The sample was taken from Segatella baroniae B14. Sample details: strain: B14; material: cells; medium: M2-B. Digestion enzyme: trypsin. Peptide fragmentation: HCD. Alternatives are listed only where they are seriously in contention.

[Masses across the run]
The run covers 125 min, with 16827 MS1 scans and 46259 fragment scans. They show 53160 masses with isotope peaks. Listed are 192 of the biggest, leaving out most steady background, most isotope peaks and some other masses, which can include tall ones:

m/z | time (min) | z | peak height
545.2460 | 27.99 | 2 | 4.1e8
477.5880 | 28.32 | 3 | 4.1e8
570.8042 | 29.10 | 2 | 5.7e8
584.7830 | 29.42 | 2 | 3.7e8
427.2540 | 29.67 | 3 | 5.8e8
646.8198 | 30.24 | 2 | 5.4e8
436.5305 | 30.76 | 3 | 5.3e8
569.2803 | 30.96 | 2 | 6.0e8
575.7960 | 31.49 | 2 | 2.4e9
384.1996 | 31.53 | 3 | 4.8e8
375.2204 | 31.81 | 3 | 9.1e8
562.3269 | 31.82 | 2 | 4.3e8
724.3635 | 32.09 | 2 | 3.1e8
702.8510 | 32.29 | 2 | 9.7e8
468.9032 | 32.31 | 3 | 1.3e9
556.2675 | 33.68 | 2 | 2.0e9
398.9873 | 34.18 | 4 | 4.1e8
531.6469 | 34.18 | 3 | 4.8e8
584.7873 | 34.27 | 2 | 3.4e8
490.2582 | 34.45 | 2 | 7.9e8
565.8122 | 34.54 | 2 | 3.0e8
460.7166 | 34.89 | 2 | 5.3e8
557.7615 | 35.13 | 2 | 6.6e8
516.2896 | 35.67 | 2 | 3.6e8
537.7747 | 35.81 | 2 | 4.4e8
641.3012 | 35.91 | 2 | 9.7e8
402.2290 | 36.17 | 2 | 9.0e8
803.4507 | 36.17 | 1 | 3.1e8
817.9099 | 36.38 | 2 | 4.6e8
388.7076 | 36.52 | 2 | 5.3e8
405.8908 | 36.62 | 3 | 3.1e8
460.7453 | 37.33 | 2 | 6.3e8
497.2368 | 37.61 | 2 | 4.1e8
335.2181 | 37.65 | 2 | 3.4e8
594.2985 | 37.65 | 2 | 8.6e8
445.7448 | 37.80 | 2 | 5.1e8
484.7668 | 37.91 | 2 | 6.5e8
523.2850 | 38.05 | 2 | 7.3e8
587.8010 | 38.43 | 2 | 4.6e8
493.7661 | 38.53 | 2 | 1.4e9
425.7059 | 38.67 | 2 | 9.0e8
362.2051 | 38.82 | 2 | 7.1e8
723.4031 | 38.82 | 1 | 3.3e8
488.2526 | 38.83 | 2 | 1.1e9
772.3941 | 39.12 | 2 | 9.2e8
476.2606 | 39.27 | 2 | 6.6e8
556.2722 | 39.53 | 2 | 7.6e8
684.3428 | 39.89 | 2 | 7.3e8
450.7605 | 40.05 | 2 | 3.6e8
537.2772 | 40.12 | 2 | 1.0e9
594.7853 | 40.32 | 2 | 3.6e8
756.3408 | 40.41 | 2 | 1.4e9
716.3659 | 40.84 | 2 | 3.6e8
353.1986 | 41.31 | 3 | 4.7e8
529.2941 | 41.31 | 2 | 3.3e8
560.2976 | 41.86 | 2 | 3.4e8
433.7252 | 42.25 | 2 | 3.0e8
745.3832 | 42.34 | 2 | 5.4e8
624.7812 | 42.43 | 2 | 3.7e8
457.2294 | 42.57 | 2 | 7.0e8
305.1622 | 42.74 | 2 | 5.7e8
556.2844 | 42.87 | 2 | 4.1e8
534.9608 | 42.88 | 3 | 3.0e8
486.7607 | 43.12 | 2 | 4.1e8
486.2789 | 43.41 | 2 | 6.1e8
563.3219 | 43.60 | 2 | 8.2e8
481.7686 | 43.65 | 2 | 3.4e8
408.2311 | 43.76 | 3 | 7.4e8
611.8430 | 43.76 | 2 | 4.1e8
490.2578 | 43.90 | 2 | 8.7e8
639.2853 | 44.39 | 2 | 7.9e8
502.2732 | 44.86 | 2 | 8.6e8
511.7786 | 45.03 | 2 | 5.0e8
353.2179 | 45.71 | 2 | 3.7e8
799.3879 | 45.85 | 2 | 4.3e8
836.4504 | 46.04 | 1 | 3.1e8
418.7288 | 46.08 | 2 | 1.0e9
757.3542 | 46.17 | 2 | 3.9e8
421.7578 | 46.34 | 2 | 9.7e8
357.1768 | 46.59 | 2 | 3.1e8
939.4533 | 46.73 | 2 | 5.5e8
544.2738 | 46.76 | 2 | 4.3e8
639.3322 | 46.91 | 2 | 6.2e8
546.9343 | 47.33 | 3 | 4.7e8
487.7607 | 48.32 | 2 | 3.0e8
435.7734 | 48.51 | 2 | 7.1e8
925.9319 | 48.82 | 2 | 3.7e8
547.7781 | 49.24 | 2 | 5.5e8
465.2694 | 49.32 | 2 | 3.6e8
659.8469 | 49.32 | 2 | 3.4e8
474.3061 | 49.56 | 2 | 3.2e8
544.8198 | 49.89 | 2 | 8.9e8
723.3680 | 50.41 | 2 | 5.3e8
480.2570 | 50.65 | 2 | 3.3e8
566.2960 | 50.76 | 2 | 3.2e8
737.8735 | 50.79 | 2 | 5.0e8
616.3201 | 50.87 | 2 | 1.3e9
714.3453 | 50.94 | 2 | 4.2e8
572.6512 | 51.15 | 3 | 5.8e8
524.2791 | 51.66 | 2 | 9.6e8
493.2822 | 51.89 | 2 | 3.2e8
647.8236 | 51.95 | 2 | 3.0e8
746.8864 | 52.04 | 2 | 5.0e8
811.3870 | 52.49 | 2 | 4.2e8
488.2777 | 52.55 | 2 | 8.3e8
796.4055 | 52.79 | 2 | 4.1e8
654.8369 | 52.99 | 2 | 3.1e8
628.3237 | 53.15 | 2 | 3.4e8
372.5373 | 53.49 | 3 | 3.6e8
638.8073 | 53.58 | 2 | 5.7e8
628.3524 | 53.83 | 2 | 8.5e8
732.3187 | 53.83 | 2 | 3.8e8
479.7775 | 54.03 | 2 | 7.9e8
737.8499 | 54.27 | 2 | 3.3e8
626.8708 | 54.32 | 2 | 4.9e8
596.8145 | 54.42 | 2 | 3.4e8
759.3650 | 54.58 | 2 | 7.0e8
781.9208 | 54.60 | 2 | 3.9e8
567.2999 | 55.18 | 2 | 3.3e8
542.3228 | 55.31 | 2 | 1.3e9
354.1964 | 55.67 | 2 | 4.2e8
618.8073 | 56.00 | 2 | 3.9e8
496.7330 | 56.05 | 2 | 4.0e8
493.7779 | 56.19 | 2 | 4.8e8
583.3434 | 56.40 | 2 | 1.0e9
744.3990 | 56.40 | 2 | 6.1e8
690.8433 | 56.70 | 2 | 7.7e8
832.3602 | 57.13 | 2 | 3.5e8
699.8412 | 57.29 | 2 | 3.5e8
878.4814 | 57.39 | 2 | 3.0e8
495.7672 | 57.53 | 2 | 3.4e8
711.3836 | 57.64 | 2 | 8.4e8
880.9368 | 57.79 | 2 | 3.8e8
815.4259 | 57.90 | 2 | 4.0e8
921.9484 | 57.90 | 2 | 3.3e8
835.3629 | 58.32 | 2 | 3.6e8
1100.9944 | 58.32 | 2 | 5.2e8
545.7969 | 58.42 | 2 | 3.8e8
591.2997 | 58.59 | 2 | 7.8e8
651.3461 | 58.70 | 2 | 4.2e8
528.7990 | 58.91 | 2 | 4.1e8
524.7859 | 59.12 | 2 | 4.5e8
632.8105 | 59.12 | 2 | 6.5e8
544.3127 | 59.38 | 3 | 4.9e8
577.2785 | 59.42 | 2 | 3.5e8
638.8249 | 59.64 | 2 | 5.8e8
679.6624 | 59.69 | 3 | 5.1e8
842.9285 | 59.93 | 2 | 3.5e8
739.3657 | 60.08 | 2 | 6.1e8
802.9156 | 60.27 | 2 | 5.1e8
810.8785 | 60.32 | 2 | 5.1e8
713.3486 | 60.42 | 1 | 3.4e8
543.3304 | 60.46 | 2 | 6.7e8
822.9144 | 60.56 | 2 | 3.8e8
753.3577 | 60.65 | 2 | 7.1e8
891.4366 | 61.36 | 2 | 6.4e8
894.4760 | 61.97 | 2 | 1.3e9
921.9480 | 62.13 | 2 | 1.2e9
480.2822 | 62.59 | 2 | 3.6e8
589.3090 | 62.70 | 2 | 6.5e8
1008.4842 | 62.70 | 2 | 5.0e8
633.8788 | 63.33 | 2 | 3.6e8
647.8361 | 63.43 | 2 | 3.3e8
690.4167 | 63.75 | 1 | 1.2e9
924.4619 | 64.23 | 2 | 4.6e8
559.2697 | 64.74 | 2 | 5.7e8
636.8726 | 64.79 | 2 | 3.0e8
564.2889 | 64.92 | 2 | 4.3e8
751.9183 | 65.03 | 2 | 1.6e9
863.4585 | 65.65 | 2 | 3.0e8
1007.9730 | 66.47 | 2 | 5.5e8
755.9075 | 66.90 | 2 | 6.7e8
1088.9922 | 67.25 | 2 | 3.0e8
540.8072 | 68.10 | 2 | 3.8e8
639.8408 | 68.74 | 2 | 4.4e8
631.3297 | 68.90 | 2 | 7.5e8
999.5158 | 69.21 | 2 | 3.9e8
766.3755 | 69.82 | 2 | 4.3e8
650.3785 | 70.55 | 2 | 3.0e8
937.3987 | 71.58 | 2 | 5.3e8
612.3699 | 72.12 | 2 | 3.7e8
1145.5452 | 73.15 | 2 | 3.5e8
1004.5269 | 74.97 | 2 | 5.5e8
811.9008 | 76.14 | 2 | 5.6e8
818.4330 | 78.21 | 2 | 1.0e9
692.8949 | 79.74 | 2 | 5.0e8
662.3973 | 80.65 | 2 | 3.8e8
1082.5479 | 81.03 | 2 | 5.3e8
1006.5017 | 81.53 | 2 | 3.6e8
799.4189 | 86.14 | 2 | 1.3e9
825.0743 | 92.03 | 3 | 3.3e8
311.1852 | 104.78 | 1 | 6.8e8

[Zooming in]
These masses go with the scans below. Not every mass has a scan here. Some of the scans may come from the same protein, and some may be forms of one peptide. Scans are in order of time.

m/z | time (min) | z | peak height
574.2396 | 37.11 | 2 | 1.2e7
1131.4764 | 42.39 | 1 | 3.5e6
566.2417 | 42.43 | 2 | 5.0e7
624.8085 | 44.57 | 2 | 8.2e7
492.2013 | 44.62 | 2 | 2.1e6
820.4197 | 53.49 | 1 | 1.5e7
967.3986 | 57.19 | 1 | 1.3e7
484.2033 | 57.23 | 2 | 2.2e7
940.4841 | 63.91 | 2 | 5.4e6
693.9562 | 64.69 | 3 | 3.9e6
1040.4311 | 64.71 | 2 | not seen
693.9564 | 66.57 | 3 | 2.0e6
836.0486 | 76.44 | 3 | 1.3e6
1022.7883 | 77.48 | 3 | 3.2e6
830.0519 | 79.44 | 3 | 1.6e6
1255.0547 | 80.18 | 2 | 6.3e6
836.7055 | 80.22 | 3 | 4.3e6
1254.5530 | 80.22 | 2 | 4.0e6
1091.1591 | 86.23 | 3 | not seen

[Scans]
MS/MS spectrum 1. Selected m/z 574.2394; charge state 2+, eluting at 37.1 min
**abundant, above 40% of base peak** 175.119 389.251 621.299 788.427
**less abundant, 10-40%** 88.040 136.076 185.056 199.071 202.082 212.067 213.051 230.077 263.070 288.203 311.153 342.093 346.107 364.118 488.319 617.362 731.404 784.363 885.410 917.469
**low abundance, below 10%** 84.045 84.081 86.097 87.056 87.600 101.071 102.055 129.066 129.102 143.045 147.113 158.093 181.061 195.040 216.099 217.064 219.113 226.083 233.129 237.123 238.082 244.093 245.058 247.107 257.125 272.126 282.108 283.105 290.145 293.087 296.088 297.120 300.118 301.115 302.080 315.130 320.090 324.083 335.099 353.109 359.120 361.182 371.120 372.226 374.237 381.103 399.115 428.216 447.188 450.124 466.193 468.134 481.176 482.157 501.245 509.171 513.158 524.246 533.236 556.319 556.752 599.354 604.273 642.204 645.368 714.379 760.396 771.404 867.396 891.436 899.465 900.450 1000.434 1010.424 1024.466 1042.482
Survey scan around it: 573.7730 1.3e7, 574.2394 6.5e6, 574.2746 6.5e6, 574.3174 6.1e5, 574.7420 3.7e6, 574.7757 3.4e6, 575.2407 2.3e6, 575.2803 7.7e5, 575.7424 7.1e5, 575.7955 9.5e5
Candidate: M(ox)DTYPYADR (prob. 0.99)
Fragment ions: [(88.040, "immonium D"), (136.076, "immonium Y"), (158.093, "y1-NH3"), (175.119, "y1"), (199.071, "b2-CH4SO"), (245.058, "b2-H2O"), (263.070, "b2"), (290.145, "y2"), (300.118, "b3-CH4SO"), (311.153, "y5 2+"), (346.107, "b3-H2O"), (361.182, "y3"), (364.118, "b3"), (447.188, "PYAD internal"), (509.171, "b4-H2O"), (524.246, "y4"), (604.273, "y5-NH3"), (621.299, "y5"), (784.363, "y6"), (867.396, "y7-H2O"), (885.410, "y7"), (1000.434, "y8")]
Another precursor seems to contribute: DNEGNEVTLR (2+), giving b2 230.077, y2 288.203, b3 359.120, y3 389.251, y4 488.319, y5 617.362, y6 731.404, y7 788.427, y8 917.469

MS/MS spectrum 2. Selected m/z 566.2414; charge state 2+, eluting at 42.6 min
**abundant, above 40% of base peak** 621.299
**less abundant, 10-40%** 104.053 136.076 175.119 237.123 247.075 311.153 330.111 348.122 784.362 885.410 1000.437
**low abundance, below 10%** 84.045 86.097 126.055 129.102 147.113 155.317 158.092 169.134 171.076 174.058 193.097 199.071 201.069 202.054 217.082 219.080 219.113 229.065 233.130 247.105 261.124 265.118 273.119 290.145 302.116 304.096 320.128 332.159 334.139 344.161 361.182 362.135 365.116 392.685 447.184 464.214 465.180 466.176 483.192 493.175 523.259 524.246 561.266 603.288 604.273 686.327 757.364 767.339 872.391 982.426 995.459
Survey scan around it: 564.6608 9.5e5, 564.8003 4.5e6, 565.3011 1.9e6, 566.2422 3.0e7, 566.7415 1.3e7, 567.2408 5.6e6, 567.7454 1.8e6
Compared with scan 1, the neutral mass is about 16.00 Da lighter. Recurring here: that scan's y2, y3, y4, y5, y5 2+, y6, y7 and y8. Moved by the same mass: scan 1's b2 to 247.075, b3 to 348.122.
Candidate: MDTYPYADR (prob. 0.99)
Fragment ions: [(104.053, "immonium M"), (136.076, "immonium Y"), (158.092, "y1-NH3"), (175.119, "y1"), (199.071, "DT-H2O internal"), (217.082, "DT internal"), (219.080, "a2"), (229.065, "b2-H2O"), (233.130, "YP-CO internal"), (237.123, "TY-CO internal"), (247.075, "b2"), (261.124, "YP internal"), (265.118, "TY internal"), (273.119, "y2-NH3"), (290.145, "y2"), (311.153, "y5 2+"), (320.128, "a3"), (330.111, "b3-H2O"), (332.159, "PYA internal"), (348.122, "b3"), (361.182, "y3"), (392.685, "y6 2+"), (447.184, "PYAD internal"), (493.175, "b4-H2O"), (524.246, "y4"), (603.288, "y5-H2O"), (604.273, "y5-NH3"), (621.299, "y5"), (767.339, "y6-NH3"), (784.362, "y6"), (885.410, "y7"), (982.426, "y8-H2O"), (1000.437, "y8")]

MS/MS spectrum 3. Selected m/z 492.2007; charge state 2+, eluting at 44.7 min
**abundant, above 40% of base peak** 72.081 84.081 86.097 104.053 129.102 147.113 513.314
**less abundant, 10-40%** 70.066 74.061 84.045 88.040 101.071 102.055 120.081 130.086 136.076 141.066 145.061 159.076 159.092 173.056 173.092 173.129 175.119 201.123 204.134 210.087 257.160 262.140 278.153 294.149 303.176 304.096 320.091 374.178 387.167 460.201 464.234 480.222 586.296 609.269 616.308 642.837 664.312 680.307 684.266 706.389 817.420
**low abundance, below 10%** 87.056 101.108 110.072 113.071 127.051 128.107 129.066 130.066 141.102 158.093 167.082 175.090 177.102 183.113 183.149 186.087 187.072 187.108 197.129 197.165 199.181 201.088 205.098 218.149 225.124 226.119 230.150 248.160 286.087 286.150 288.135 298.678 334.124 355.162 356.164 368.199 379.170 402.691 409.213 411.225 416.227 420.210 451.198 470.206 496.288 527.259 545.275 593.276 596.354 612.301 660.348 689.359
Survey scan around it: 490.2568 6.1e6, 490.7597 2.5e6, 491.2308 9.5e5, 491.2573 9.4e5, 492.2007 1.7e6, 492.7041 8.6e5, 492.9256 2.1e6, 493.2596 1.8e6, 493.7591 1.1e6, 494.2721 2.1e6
Candidate: DGMAEWM(ox)K (prob. 0.70); or DGM(ox)AEWMK (prob. 0.30)
Fragment ions under the best match: [(84.045, "immonium E-H2O"), (84.081, "immonium K-NH3"), (88.040, "a1"), (101.108, "immonium K"), (102.055, "immonium E"), (104.053, "immonium M"), (129.102, "y1-H2O"), (130.086, "y1-NH3"), (145.061, "a2"), (147.113, "y1"), (159.092, "immonium W"), (173.056, "b2"), (230.150, "y2-CH4SO"), (286.087, "b3-H2O"), (294.149, "y2"), (304.096, "b3"), (387.167, "AEW internal"), (416.227, "y3-CH4SO"), (460.201, "p-CH4SO 2+"), (545.275, "y4-CH4SO"), (609.269, "y4"), (616.308, "y5-CH4SO"), (680.307, "y5")]

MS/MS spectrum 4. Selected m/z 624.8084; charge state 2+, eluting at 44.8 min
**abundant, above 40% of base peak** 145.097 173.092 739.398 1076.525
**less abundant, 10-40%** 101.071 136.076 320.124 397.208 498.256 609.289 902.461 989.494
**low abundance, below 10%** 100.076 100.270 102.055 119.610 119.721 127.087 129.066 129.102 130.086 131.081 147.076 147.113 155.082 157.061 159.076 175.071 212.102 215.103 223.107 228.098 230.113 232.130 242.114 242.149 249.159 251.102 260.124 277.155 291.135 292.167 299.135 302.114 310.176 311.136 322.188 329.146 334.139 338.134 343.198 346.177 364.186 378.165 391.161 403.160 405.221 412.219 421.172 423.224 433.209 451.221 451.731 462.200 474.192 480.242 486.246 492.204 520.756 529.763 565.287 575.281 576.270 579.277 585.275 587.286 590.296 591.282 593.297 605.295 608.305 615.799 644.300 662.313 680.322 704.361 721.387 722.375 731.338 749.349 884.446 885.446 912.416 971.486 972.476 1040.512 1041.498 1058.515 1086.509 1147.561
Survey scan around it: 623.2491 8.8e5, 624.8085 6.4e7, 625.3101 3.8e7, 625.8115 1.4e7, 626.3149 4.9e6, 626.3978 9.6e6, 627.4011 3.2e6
Candidate: TASSYLQTSYK (prob. 0.99)
Fragment ions: [(101.071, "immonium Q"), (129.102, "y1-H2O"), (130.086, "y1-NH3"), (131.081, "AS-CO internal"), (136.076, "immonium Y"), (145.097, "a2"), (147.076, "SS-CO internal"), (147.113, "y1"), (155.082, "b2-H2O"), (157.061, "SS-H2O internal"), (159.076, "AS internal"), (173.092, "b2"), (175.071, "SS internal"), (212.102, "QT-H2O internal"), (223.107, "SY-CO internal"), (230.113, "QT internal"), (232.130, "a3"), (242.114, "b3-H2O"), (242.149, "LQ internal"), (249.159, "YL-CO internal"), (251.102, "SY internal"), (260.124, "b3"), (277.155, "YL internal"), (292.167, "y2-H2O"), (310.176, "y2"), (320.124, "SSY-H2O internal"), (329.146, "b4-H2O"), (338.134, "SSY internal"), (343.198, "LQT internal"), (346.177, "SYL-H2O internal"), (364.186, "SYL internal"), (397.208, "y3"), (451.221, "SSYL internal"), (451.731, "y7 2+"), (480.242, "y4-H2O"), (486.246, "y8-H2O 2+"), (492.204, "b5-H2O"), (498.256, "y4"), (529.763, "y9-H2O 2+"), (605.295, "b6-H2O"), (608.305, "y5-H2O"), (609.289, "y5-NH3"), (615.799, "p-H2O 2+"), (721.387, "y6-H2O"), (722.375, "y6-NH3"), (739.398, "y6"), (884.446, "y7-H2O"), (902.461, "y7"), (971.486, "y8-H2O"), (972.476, "y8-NH3"), (989.494, "y8"), (1058.515, "y9-H2O"), (1076.525, "y9"), (1147.561, "y10")]

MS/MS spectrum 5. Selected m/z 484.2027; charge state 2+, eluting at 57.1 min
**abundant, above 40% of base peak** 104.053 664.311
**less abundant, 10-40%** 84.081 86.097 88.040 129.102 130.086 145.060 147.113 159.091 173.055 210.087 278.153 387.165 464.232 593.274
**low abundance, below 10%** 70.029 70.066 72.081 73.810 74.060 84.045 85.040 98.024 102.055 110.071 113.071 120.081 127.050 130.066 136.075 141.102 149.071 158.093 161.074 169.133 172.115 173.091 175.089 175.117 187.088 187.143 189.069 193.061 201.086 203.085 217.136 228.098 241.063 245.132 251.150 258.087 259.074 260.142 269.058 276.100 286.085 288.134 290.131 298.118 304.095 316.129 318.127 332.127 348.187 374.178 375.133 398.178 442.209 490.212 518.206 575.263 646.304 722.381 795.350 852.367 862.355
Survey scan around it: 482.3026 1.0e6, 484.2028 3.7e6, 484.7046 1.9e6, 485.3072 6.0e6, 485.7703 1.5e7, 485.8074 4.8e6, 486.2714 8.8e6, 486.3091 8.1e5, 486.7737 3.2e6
Candidate: DGMAEWMK (prob. 0.99)
Fragment ions: [(84.045, "immonium E-H2O"), (84.081, "immonium K-NH3"), (88.040, "a1"), (102.055, "immonium E"), (104.053, "immonium M"), (129.102, "y1-H2O"), (130.086, "y1-NH3"), (145.060, "a2"), (147.113, "y1"), (159.091, "immonium W"), (161.074, "GM-CO internal"), (173.055, "b2"), (173.091, "AE-CO internal"), (175.089, "MA-CO internal"), (189.069, "GM internal"), (201.086, "AE internal"), (203.085, "MA internal"), (260.142, "y2-H2O"), (276.100, "a3"), (278.153, "y2"), (286.085, "b3-H2O"), (288.134, "y4-H2O 2+"), (290.131, "WM-CO internal"), (298.118, "EW-H2O internal"), (304.095, "b3"), (316.129, "EW internal"), (318.127, "WM internal"), (332.127, "MAE internal"), (375.133, "b4"), (387.165, "AEW internal"), (398.178, "y6 2+"), (464.232, "y3"), (518.206, "MAEW internal"), (575.263, "y4-H2O"), (593.274, "y4"), (646.304, "y5-H2O"), (664.311, "y5"), (795.350, "y6"), (852.367, "y7")]

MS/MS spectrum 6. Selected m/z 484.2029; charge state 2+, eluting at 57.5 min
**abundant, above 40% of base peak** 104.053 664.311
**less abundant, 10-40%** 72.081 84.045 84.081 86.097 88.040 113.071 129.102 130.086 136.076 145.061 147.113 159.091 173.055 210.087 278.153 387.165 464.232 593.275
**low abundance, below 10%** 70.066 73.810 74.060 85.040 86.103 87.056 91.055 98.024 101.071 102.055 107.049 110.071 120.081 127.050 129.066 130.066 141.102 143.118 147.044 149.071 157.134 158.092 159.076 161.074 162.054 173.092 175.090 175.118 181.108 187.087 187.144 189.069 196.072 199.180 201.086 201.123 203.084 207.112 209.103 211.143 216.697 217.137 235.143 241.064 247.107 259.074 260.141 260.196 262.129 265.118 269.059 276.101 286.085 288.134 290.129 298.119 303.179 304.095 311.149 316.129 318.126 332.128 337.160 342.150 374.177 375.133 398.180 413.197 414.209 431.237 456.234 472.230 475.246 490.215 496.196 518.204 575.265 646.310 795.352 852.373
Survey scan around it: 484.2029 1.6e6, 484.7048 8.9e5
The same precursor as scan 5 and at about the same time. The peaks in common include scan 5's y1, y2, y3, y4, y5, y6, y6 2+ and y7.
Candidate: DGMAEWMK (prob. 0.99)
Fragment ions: [(84.045, "immonium E-H2O"), (84.081, "immonium K-NH3"), (88.040, "a1"), (102.055, "immonium E"), (104.053, "immonium M"), (129.102, "y1-H2O"), (130.086, "y1-NH3"), (145.061, "a2"), (147.113, "y1"), (159.091, "immonium W"), (161.074, "GM-CO internal"), (173.055, "b2"), (173.092, "AE-CO internal"), (175.090, "MA-CO internal"), (189.069, "GM internal"), (201.086, "AE internal"), (203.084, "MA internal"), (260.141, "y2-H2O"), (276.101, "a3"), (278.153, "y2"), (286.085, "b3-H2O"), (288.134, "y4-H2O 2+"), (290.129, "WM-CO internal"), (298.119, "EW-H2O internal"), (304.095, "b3"), (316.129, "EW internal"), (318.126, "WM internal"), (332.128, "MAE internal"), (375.133, "b4"), (387.165, "AEW internal"), (398.180, "y6 2+"), (464.232, "y3"), (518.204, "MAEW internal"), (575.265, "y4-H2O"), (593.275, "y4"), (664.311, "y5"), (795.352, "y6"), (852.373, "y7")]

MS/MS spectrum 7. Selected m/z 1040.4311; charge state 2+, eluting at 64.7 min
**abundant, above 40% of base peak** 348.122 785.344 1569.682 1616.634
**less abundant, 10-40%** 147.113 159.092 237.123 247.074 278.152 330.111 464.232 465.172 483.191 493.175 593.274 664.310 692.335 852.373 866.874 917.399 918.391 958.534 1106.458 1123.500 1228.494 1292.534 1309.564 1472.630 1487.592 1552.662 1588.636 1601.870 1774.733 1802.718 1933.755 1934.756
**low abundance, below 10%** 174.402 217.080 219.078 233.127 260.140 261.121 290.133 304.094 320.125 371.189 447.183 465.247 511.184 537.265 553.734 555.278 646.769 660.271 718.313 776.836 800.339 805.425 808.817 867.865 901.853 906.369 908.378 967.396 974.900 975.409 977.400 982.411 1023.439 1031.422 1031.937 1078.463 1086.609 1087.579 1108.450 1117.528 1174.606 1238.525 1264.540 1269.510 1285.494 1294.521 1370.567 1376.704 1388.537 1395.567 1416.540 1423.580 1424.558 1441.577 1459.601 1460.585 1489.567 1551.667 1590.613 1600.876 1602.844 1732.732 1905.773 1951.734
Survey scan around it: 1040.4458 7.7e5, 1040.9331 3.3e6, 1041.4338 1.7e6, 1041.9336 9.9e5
Relative to scan 2, this peptide measures about 948.38 Da heavier. Recurring here: that scan's b2 and b3. Shifted by that mass: that scan's y1 to 1123.500 (y9 here), y2 to 1238.525 (y10 here), y3 to 1309.564 (y11 here), y4 to 1472.630 (y12 here), y5 to 1569.682 (y13 here).
Candidate: MDTYPYADRDGMAEWMK (prob. 0.99)
Fragment ions: [(147.113, "y1"), (159.092, "immonium W"), (217.080, "DT internal"), (219.078, "a2"), (233.127, "YP-CO internal"), (247.074, "b2"), (260.140, "y2-H2O"), (261.121, "YP internal"), (278.152, "y2"), (304.094, "DGM internal"), (320.125, "a3"), (330.111, "b3-H2O"), (348.122, "b3"), (447.183, "PYAD internal"), (464.232, "y3"), (483.191, "a4"), (493.175, "b4-H2O"), (511.184, "b4"), (593.274, "y4"), (646.769, "y11-NH3 2+"), (664.310, "y5"), (718.313, "PYADRD internal"), (776.836, "y13-NH3 2+"), (785.344, "y13 2+"), (808.817, "b14 2+"), (852.373, "y7"), (866.874, "y14 2+"), (901.853, "b15 2+"), (917.399, "y15 2+"), (967.396, "y8"), (1031.422, "p-H2O 2+"), (1123.500, "y9"), (1228.494, "b10"), (1238.525, "y10"), (1292.534, "y11-NH3"), (1309.564, "y11"), (1459.601, "a13"), (1472.630, "y12"), (1487.592, "b13"), (1551.667, "y13-H2O"), (1552.662, "y13-NH3"), (1569.682, "y13"), (1588.636, "a14"), (1616.634, "b14"), (1732.732, "y14"), (1802.718, "b15"), (1933.755, "b16"), (1934.756, "b16 13C")]

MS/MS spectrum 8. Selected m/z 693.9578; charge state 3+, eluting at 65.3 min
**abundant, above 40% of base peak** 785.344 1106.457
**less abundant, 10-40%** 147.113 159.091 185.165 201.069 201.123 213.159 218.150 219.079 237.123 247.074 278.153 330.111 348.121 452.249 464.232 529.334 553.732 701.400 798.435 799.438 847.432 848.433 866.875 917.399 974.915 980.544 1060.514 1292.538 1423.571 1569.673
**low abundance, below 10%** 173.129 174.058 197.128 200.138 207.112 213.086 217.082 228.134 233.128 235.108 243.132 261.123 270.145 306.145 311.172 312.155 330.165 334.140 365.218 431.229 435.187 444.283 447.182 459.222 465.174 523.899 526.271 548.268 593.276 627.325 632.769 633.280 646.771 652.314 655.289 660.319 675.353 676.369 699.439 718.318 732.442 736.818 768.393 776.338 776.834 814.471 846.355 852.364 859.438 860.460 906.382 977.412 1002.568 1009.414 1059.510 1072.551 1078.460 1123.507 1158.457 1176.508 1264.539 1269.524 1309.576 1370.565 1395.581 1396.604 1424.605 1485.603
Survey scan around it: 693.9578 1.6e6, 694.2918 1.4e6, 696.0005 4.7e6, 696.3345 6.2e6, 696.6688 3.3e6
The same neutral mass as scan 7, at another charge. The peaks in common include scan 7's y3, y4, y9, y11, y13, y13 2+, y14 2+ and y15 2+.
Candidate: MDTYPYADRDGMAEWMK (prob. 0.99)
Fragment ions: [(147.113, "y1"), (159.091, "immonium W"), (207.112, "YA-CO internal"), (217.082, "DT internal"), (219.079, "a2"), (235.108, "YA internal"), (247.074, "b2"), (261.123, "y2-NH3"), (278.153, "y2"), (330.111, "b3-H2O"), (348.121, "b3"), (464.232, "y3"), (593.276, "y4"), (646.771, "y11-NH3 2+"), (655.289, "y11 2+"), (718.318, "PYADRD internal"), (736.818, "y12 2+"), (776.338, "y13-H2O 2+"), (776.834, "y13-NH3 2+"), (785.344, "y13 2+"), (866.875, "y14 2+"), (917.399, "y15 2+"), (974.915, "y16 2+"), (1123.507, "y9"), (1292.538, "y11-NH3"), (1309.576, "y11"), (1569.673, "y13")]

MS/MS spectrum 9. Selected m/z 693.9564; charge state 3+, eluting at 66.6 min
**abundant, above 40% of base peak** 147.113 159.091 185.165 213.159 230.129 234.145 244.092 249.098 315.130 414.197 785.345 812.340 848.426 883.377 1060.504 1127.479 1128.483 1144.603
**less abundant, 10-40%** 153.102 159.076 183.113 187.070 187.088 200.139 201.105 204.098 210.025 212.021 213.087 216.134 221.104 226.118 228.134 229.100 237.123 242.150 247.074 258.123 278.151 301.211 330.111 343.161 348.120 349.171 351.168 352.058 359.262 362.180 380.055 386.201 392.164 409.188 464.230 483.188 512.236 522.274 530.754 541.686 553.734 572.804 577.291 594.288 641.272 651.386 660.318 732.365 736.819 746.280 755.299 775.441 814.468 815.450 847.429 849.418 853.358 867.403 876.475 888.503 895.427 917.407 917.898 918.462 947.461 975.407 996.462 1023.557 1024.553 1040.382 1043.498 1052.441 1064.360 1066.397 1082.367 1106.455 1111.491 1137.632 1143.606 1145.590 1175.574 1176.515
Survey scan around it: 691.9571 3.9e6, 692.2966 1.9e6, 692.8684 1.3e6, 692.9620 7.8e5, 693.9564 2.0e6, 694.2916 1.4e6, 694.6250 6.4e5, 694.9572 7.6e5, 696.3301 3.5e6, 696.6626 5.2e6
Same neutral mass as scan 7, at another charge, but 2 min later. Recurring here: scan 7's b2, b3, y1, y2, y3, y13 2+ and y15 2+.
Candidate: MDTYPYADRDGMAEWMK (prob. 0.90)
Fragment ions: [(147.113, "y1"), (159.091, "immonium W"), (247.074, "b2"), (278.151, "y2"), (330.111, "b3-H2O"), (348.120, "b3"), (464.230, "y3"), (553.734, "y9-NH3 2+"), (736.819, "y12 2+"), (785.345, "y13 2+"), (917.407, "y15 2+"), (1106.455, "y9-NH3")]

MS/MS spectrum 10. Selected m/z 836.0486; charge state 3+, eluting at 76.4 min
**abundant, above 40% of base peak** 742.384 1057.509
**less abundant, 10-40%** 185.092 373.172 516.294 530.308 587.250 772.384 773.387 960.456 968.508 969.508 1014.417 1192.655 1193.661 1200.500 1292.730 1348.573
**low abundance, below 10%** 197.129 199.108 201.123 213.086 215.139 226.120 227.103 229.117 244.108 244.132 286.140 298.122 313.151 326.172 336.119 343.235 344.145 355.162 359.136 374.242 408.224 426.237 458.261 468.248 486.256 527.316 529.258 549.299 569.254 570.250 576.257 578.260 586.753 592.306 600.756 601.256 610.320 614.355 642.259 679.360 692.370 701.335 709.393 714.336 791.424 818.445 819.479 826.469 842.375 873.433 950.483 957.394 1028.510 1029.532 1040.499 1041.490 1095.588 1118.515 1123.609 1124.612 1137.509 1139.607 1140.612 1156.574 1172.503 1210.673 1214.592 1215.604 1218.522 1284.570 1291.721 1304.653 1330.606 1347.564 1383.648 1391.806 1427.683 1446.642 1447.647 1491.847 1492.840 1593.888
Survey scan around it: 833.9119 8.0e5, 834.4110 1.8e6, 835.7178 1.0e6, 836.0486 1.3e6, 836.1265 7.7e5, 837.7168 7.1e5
Candidate: IDM(ox)HETVDGWFVPSMPDLNQR as its M+3 isotope (prob. 0.90); or IDMH(ox)ETVDGWFVPSMPDLNQR as its M+3 isotope (prob. 0.05)
Fragment ions under the best match: [(201.123, "a2"), (229.117, "b2"), (326.172, "PDL internal"), (359.136, "DGW internal"), (373.172, "TVDG internal"), (529.258, "y9 2+"), (530.308, "y4"), (578.260, "b5-CH4SO"), (600.756, "b10 2+"), (601.256, "b10 2+ 13C"), (642.259, "b5"), (742.384, "y6"), (842.375, "b7"), (873.433, "y7"), (957.394, "b8"), (960.456, "y8"), (1014.417, "b9"), (1040.499, "y9-NH3"), (1057.509, "y9"), (1156.574, "y10"), (1172.503, "a10"), (1200.500, "b10"), (1347.564, "b11"), (1348.573, "b11 13C"), (1446.642, "b12"), (1447.647, "b12 13C")]

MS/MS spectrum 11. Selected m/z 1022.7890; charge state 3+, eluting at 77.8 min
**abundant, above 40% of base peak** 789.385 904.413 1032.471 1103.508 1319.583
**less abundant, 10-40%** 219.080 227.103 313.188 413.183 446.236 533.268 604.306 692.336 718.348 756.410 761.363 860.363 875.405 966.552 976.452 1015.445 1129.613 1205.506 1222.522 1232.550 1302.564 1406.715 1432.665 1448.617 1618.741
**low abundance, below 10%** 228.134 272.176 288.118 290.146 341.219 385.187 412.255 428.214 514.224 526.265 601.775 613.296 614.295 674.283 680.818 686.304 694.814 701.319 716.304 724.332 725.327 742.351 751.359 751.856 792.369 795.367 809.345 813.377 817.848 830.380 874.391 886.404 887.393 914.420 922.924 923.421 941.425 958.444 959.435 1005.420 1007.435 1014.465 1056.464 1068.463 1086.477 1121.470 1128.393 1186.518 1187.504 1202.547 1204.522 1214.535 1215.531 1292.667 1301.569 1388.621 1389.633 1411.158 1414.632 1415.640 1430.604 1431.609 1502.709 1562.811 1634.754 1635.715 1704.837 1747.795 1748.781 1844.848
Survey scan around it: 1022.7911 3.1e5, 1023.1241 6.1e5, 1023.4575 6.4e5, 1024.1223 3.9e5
Candidate: DMPSKDWFNTPEWLSEAQDANASGVDR (prob. 0.99)
Fragment ions: [(219.080, "a2"), (227.103, "PE internal"), (288.118, "SEA internal"), (290.146, "y2"), (313.188, "PSK internal"), (413.183, "PEW internal"), (428.214, "PSKD internal"), (446.236, "y4"), (526.265, "PEWL internal"), (533.268, "y5"), (604.306, "y6"), (613.296, "PEWLS internal"), (614.295, "PSKDW internal"), (674.283, "b6"), (701.319, "y7-NH3"), (716.304, "b12-NH3 2+"), (718.348, "y7"), (761.363, "PSKDWF internal"), (789.385, "y8"), (809.345, "b13-NH3 2+"), (817.848, "b13 2+"), (860.363, "b7"), (874.391, "b14 2+"), (886.404, "y9-H2O"), (887.393, "y9-NH3"), (904.413, "y9"), (914.420, "y17-NH3 2+"), (922.924, "y17 2+"), (923.421, "y17 2+ 13C"), (1007.435, "b8"), (1014.465, "y10-H2O"), (1015.445, "y10-NH3"), (1032.471, "y10"), (1086.477, "y11-NH3"), (1103.508, "y11"), (1121.470, "b9"), (1214.535, "y12-H2O"), (1215.531, "y12-NH3"), (1222.522, "b10"), (1232.550, "y12"), (1301.569, "b11-H2O"), (1319.583, "b11"), (1415.640, "y14-NH3"), (1430.604, "b12-H2O"), (1431.609, "b12-H2O 13C"), (1432.665, "y14"), (1448.617, "b12"), (1618.741, "y15"), (1747.795, "b14"), (1844.848, "y17")]

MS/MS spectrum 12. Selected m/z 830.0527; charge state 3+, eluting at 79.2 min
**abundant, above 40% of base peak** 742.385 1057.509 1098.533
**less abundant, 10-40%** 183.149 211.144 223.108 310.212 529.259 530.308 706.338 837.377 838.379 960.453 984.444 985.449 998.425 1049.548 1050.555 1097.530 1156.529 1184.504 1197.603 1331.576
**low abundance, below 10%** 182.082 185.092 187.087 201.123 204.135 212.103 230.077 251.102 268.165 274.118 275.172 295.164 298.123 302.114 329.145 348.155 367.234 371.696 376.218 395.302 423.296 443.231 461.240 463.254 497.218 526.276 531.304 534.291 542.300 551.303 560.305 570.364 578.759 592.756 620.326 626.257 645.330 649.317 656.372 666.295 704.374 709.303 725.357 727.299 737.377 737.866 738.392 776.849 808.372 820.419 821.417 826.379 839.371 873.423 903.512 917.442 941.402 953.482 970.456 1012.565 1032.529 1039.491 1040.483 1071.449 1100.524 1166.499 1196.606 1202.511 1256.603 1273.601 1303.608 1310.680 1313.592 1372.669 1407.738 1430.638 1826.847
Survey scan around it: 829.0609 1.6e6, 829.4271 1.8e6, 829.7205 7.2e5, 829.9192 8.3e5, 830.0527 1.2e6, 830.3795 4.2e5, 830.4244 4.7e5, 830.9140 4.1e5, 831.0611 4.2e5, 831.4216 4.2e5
Candidate: IDMHETVDGWFVPSMPDLNQR as its M+1 isotope (prob. 0.99)
Fragment ions: [(201.123, "a2"), (371.696, "y6 2+"), (497.218, "b4"), (529.259, "y9 2+"), (530.308, "y4"), (592.756, "b10 2+"), (626.257, "b5"), (645.330, "y5"), (666.295, "b11 2+"), (709.303, "b6-H2O"), (725.357, "y6-NH3"), (727.299, "b6"), (742.385, "y6"), (808.372, "b7-H2O"), (826.379, "b7"), (873.423, "y7"), (941.402, "b8"), (960.453, "y8"), (998.425, "b9"), (1039.491, "y9-H2O"), (1040.483, "y9-NH3"), (1057.509, "y9"), (1166.499, "b10-H2O"), (1184.504, "b10"), (1331.576, "b11"), (1430.638, "b12")]

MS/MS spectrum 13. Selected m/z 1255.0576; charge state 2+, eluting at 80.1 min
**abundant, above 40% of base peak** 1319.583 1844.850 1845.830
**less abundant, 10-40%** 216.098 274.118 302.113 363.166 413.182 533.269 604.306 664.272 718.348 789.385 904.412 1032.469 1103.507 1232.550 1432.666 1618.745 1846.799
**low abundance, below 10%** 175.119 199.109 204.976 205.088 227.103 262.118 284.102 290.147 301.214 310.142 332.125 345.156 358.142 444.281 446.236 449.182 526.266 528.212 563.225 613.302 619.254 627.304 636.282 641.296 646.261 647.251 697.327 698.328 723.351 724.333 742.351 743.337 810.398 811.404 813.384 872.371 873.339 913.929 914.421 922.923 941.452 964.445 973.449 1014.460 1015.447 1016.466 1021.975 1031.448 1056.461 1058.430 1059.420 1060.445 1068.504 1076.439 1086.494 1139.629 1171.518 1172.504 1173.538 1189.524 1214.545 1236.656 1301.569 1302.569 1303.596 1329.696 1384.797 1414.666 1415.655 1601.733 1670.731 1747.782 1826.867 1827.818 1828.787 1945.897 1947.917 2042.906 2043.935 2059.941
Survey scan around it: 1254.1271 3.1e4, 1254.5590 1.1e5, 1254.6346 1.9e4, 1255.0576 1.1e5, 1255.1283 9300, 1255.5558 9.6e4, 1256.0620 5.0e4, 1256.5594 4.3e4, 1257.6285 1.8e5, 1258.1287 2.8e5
Candidate: DWFNTPEWLSEAQDANASGVDR as its M+1 isotope (prob. 0.99)
Fragment ions: [(175.119, "y1"), (199.109, "TP internal"), (216.098, "NT internal"), (227.103, "PE internal"), (262.118, "FN internal"), (274.118, "a2"), (284.102, "b2-H2O"), (290.147, "y2"), (302.113, "b2"), (345.156, "FNT-H2O internal"), (363.166, "FNT internal"), (413.182, "PEW internal"), (446.236, "y4"), (449.182, "b3"), (526.266, "PEWL internal"), (533.269, "y5"), (563.225, "b4"), (604.306, "y6"), (613.302, "PEWLS internal"), (636.282, "a5"), (646.261, "b5-H2O"), (647.251, "b5-NH3"), (664.272, "b5"), (718.348, "y7"), (789.385, "y8"), (873.339, "b7-NH3"), (904.412, "y9"), (922.923, "y17 2+"), (964.445, "y18-H2O 2+"), (973.449, "y18 2+"), (1014.460, "y10-H2O"), (1015.447, "y10-NH3"), (1032.469, "y10"), (1058.430, "b8-H2O"), (1059.420, "b8-NH3"), (1076.439, "b8"), (1103.507, "y11"), (1171.518, "b9-H2O"), (1172.504, "b9-NH3"), (1189.524, "b9"), (1214.545, "y12-H2O"), (1232.550, "y12"), (1301.569, "y13-H2O"), (1302.569, "y13-H2O 13C"), (1319.583, "y13"), (1414.666, "y14-H2O"), (1432.666, "y14"), (1618.745, "y15"), (1747.782, "y16"), (1827.818, "y17-NH3"), (1844.850, "y17"), (1945.897, "y18"), (2042.906, "y19-NH3"), (2059.941, "y19")]

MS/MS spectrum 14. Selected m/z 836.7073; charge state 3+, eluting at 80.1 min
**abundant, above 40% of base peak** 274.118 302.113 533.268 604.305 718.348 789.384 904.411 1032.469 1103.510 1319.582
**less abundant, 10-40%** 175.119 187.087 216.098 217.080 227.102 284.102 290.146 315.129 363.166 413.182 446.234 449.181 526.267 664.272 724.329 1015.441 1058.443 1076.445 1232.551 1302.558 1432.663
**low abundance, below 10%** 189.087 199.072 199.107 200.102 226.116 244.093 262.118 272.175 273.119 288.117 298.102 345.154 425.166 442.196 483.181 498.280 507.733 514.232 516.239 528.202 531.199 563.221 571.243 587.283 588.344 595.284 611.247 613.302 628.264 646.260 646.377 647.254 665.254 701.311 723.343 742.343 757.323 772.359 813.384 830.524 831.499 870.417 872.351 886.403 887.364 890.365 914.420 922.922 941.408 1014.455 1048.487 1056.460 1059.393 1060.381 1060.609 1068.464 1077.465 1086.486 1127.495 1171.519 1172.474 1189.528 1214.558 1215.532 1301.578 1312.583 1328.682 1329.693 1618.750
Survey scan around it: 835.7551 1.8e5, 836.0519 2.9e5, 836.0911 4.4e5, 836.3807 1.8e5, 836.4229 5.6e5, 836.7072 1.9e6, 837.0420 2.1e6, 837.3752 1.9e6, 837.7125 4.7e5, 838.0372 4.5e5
Compared with scan 11, the neutral mass is about 558.25 Da lighter. The peaks in common include scan 11's y8, y9, y10, y11, y12, y14, y15 and y17 2+. Shifted by that mass: scan 11's b7 to 302.113 (b2 here), b8 to 449.181 (b3 here), b9 to 563.221 (b4 here), b10 to 664.272 (b5 here), b12 to 890.365 (b7 here).
Candidate: DWFNTPEWLSEAQDANASGVDR (prob. 0.99)
Fragment ions: [(175.119, "y1"), (189.087, "SE-CO internal"), (199.072, "SE-H2O internal"), (199.107, "TP internal"), (200.102, "AQ internal"), (216.098, "NT internal"), (217.080, "SE internal"), (227.102, "PE internal"), (244.093, "QD internal"), (262.118, "FN internal"), (273.119, "y2-NH3"), (274.118, "a2"), (284.102, "b2-H2O"), (288.117, "SEA internal"), (290.146, "y2"), (302.113, "b2"), (315.129, "AQD internal"), (345.154, "FNT-H2O internal"), (363.166, "FNT internal"), (413.182, "PEW internal"), (442.196, "NTPE internal"), (446.234, "y4"), (449.181, "b3"), (507.733, "y10-H2O 2+"), (514.232, "TPEW internal"), (516.239, "y5-NH3"), (526.267, "PEWL internal"), (533.268, "y5"), (563.221, "b4"), (587.283, "y6-NH3"), (604.305, "y6"), (613.302, "PEWLS internal"), (646.260, "b5-H2O"), (664.272, "b5"), (718.348, "y7"), (742.343, "PEWLSE internal"), (772.359, "y8-NH3"), (789.384, "y8"), (872.351, "b7-H2O"), (886.403, "y9-H2O"), (890.365, "b7"), (904.411, "y9"), (922.922, "y17 2+"), (1014.455, "y10-H2O"), (1015.441, "y10-NH3"), (1032.469, "y10"), (1058.443, "b8-H2O"), (1076.445, "b8"), (1086.486, "y11-NH3"), (1103.510, "y11"), (1171.519, "b9-H2O"), (1189.528, "b9"), (1215.532, "y12-NH3"), (1232.551, "y12"), (1301.578, "y13-H2O"), (1302.558, "y13-NH3"), (1319.582, "y13"), (1432.663, "y14"), (1618.750, "y15")]

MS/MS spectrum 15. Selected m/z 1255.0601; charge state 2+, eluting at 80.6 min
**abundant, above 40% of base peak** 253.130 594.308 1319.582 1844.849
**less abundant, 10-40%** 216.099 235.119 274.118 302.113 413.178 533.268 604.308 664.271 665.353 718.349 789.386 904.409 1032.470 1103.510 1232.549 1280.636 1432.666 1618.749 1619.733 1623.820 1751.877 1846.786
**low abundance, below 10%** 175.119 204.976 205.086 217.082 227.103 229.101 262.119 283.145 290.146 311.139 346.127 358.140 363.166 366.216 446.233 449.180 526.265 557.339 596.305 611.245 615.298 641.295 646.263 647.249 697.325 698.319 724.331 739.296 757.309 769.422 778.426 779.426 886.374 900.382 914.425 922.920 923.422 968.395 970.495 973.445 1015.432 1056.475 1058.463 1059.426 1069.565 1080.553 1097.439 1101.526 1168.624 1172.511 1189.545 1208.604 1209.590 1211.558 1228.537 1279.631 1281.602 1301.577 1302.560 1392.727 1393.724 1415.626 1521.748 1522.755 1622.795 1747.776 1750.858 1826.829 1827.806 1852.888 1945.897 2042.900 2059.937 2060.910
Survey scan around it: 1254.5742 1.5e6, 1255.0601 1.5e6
Candidate: DWFNTPEWLSEAQDANASGVDR as its M+1 isotope (prob. 0.99)
Fragment ions: [(175.119, "y1"), (216.099, "NT internal"), (217.082, "SE internal"), (227.103, "PE internal"), (262.119, "FN internal"), (274.118, "a2"), (290.146, "y2"), (302.113, "b2"), (363.166, "FNT internal"), (446.233, "y4"), (449.180, "b3"), (526.265, "PEWL internal"), (533.268, "y5"), (604.308, "y6"), (646.263, "b5-H2O"), (647.249, "b5-NH3"), (664.271, "b5"), (718.349, "y7"), (789.386, "y8"), (904.409, "y9"), (922.920, "y17 2+"), (923.422, "y17 2+ 13C"), (973.445, "y18 2+"), (1015.432, "y10-NH3"), (1032.470, "y10"), (1059.426, "b8-NH3"), (1103.510, "y11"), (1172.511, "b9-NH3"), (1189.545, "b9"), (1232.549, "y12"), (1301.577, "y13-H2O"), (1302.560, "y13-NH3"), (1319.582, "y13"), (1415.626, "y14-NH3"), (1432.666, "y14"), (1618.749, "y15"), (1747.776, "y16"), (1826.829, "y17-H2O"), (1827.806, "y17-NH3"), (1844.849, "y17"), (1945.897, "y18"), (2042.900, "y19-NH3"), (2059.937, "y19")]

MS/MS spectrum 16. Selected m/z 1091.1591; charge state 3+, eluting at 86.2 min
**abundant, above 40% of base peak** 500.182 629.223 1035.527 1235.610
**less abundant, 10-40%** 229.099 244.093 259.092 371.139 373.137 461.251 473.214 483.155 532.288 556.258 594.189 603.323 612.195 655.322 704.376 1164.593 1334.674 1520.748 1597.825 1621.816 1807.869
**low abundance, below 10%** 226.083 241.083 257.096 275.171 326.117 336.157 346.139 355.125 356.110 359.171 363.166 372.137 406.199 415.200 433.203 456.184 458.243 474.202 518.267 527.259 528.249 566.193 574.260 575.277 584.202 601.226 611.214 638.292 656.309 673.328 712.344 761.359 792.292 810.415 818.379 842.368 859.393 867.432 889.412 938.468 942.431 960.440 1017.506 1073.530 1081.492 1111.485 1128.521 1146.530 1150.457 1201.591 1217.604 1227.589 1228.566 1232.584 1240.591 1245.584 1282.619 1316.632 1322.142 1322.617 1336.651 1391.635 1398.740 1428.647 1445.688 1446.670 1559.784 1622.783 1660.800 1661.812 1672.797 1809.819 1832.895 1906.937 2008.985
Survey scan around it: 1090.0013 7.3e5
Candidate: C(pyrocam)LNEEYPNFNTVGETWVAEPAYTAAWQK (prob. 0.75); or anything else (prob. 0.25)
Fragment ions: [(226.083, "NE-H2O internal"), (229.099, "a2"), (241.083, "EE-H2O internal"), (244.093, "NE internal"), (257.096, "b2"), (259.092, "EE internal"), (275.171, "y2"), (336.157, "AYT internal"), (355.125, "NEE-H2O internal"), (359.171, "PNF internal"), (363.166, "FNT internal"), (371.139, "b3"), (373.137, "NEE internal"), (458.243, "TWVA internal"), (461.251, "y3"), (473.214, "PNFN internal"), (474.202, "GETW internal"), (483.155, "b4-NH3"), (500.182, "b4"), (518.267, "y9 2+"), (532.288, "y4"), (574.260, "PNFNT internal"), (601.226, "a5"), (603.323, "y5"), (611.214, "b5-H2O"), (612.195, "b5-NH3"), (629.223, "b5"), (673.328, "PNFNTV internal"), (704.376, "y6"), (792.292, "b6"), (867.432, "y7"), (938.468, "y8"), (1017.506, "y9-H2O"), (1035.527, "y9"), (1150.457, "b9"), (1217.604, "y11-H2O"), (1235.610, "y11"), (1240.591, "y22 2+"), (1322.142, "y23 2+"), (1334.674, "y12"), (1520.748, "y13"), (1621.816, "y14"), (1807.869, "y16"), (1906.937, "y17")]

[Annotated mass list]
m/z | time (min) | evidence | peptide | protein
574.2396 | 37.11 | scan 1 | M(ox)DTYPYADR | Putative glycosyl hydrolase, family 13 (D8DXY9)
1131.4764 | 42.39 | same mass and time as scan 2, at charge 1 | MDTYPYADR | Putative glycosyl hydrolase, family 13 (D8DXY9)
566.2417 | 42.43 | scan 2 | MDTYPYADR | Putative glycosyl hydrolase, family 13 (D8DXY9)
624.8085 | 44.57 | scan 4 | TASSYLQTSYK | Putative glycosyl hydrolase, family 13 (D8DXY9)
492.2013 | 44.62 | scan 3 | DGMAEWM(ox)K (site uncertain) | Putative glycosyl hydrolase, family 13 (D8DXY9)
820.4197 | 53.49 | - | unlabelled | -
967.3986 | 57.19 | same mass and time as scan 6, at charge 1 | DGMAEWMK | Putative glycosyl hydrolase, family 13 (D8DXY9)
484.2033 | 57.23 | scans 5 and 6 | DGMAEWMK | Putative glycosyl hydrolase, family 13 (D8DXY9)
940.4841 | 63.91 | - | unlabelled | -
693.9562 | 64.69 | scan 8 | MDTYPYADRDGMAEWMK | Putative glycosyl hydrolase, family 13 (D8DXY9)
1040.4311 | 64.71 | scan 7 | MDTYPYADRDGMAEWMK | Putative glycosyl hydrolase, family 13 (D8DXY9)
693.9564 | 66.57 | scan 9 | MDTYPYADRDGMAEWMK | Putative glycosyl hydrolase, family 13 (D8DXY9)
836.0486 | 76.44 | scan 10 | IDM(ox)HETVDGWFVPSMPDLNQR as its M+3 isotope (site uncertain) | Putative glycosyl hydrolase, family 13 (D8DXY9)
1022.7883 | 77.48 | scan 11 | DMPSKDWFNTPEWLSEAQDANASGVDR | Putative glycosyl hydrolase, family 13 (D8DXY9)
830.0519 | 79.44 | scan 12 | IDMHETVDGWFVPSMPDLNQR as its M+1 isotope | Putative glycosyl hydrolase, family 13 (D8DXY9)
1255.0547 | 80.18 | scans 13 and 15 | DWFNTPEWLSEAQDANASGVDR as its M+1 isotope | Putative glycosyl hydrolase, family 13 (D8DXY9)
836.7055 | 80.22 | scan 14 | DWFNTPEWLSEAQDANASGVDR | Putative glycosyl hydrolase, family 13 (D8DXY9)
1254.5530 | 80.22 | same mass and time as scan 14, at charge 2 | DWFNTPEWLSEAQDANASGVDR | Putative glycosyl hydrolase, family 13 (D8DXY9)
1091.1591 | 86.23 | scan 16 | C(pyrocam)LNEEYPNFNTVGETWVAEPAYTAAWQK (uncertain) | Putative glycosyl hydrolase, family 13 (D8DXY9), if the peptide is right

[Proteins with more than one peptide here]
- Scans 1, 2, 3, 4, 5, 6, 7, 8, 9, 10, 11, 12, 13, 14 and 15: 7 peptides of Putative glycosyl hydrolase, family 13 (PBR_0338, D8DXY9, Segatella baroniae). These scans cover residues 249-275, 284-294, 306-326 and 352-368 of its 637 residues. Scan 16 may belong here too.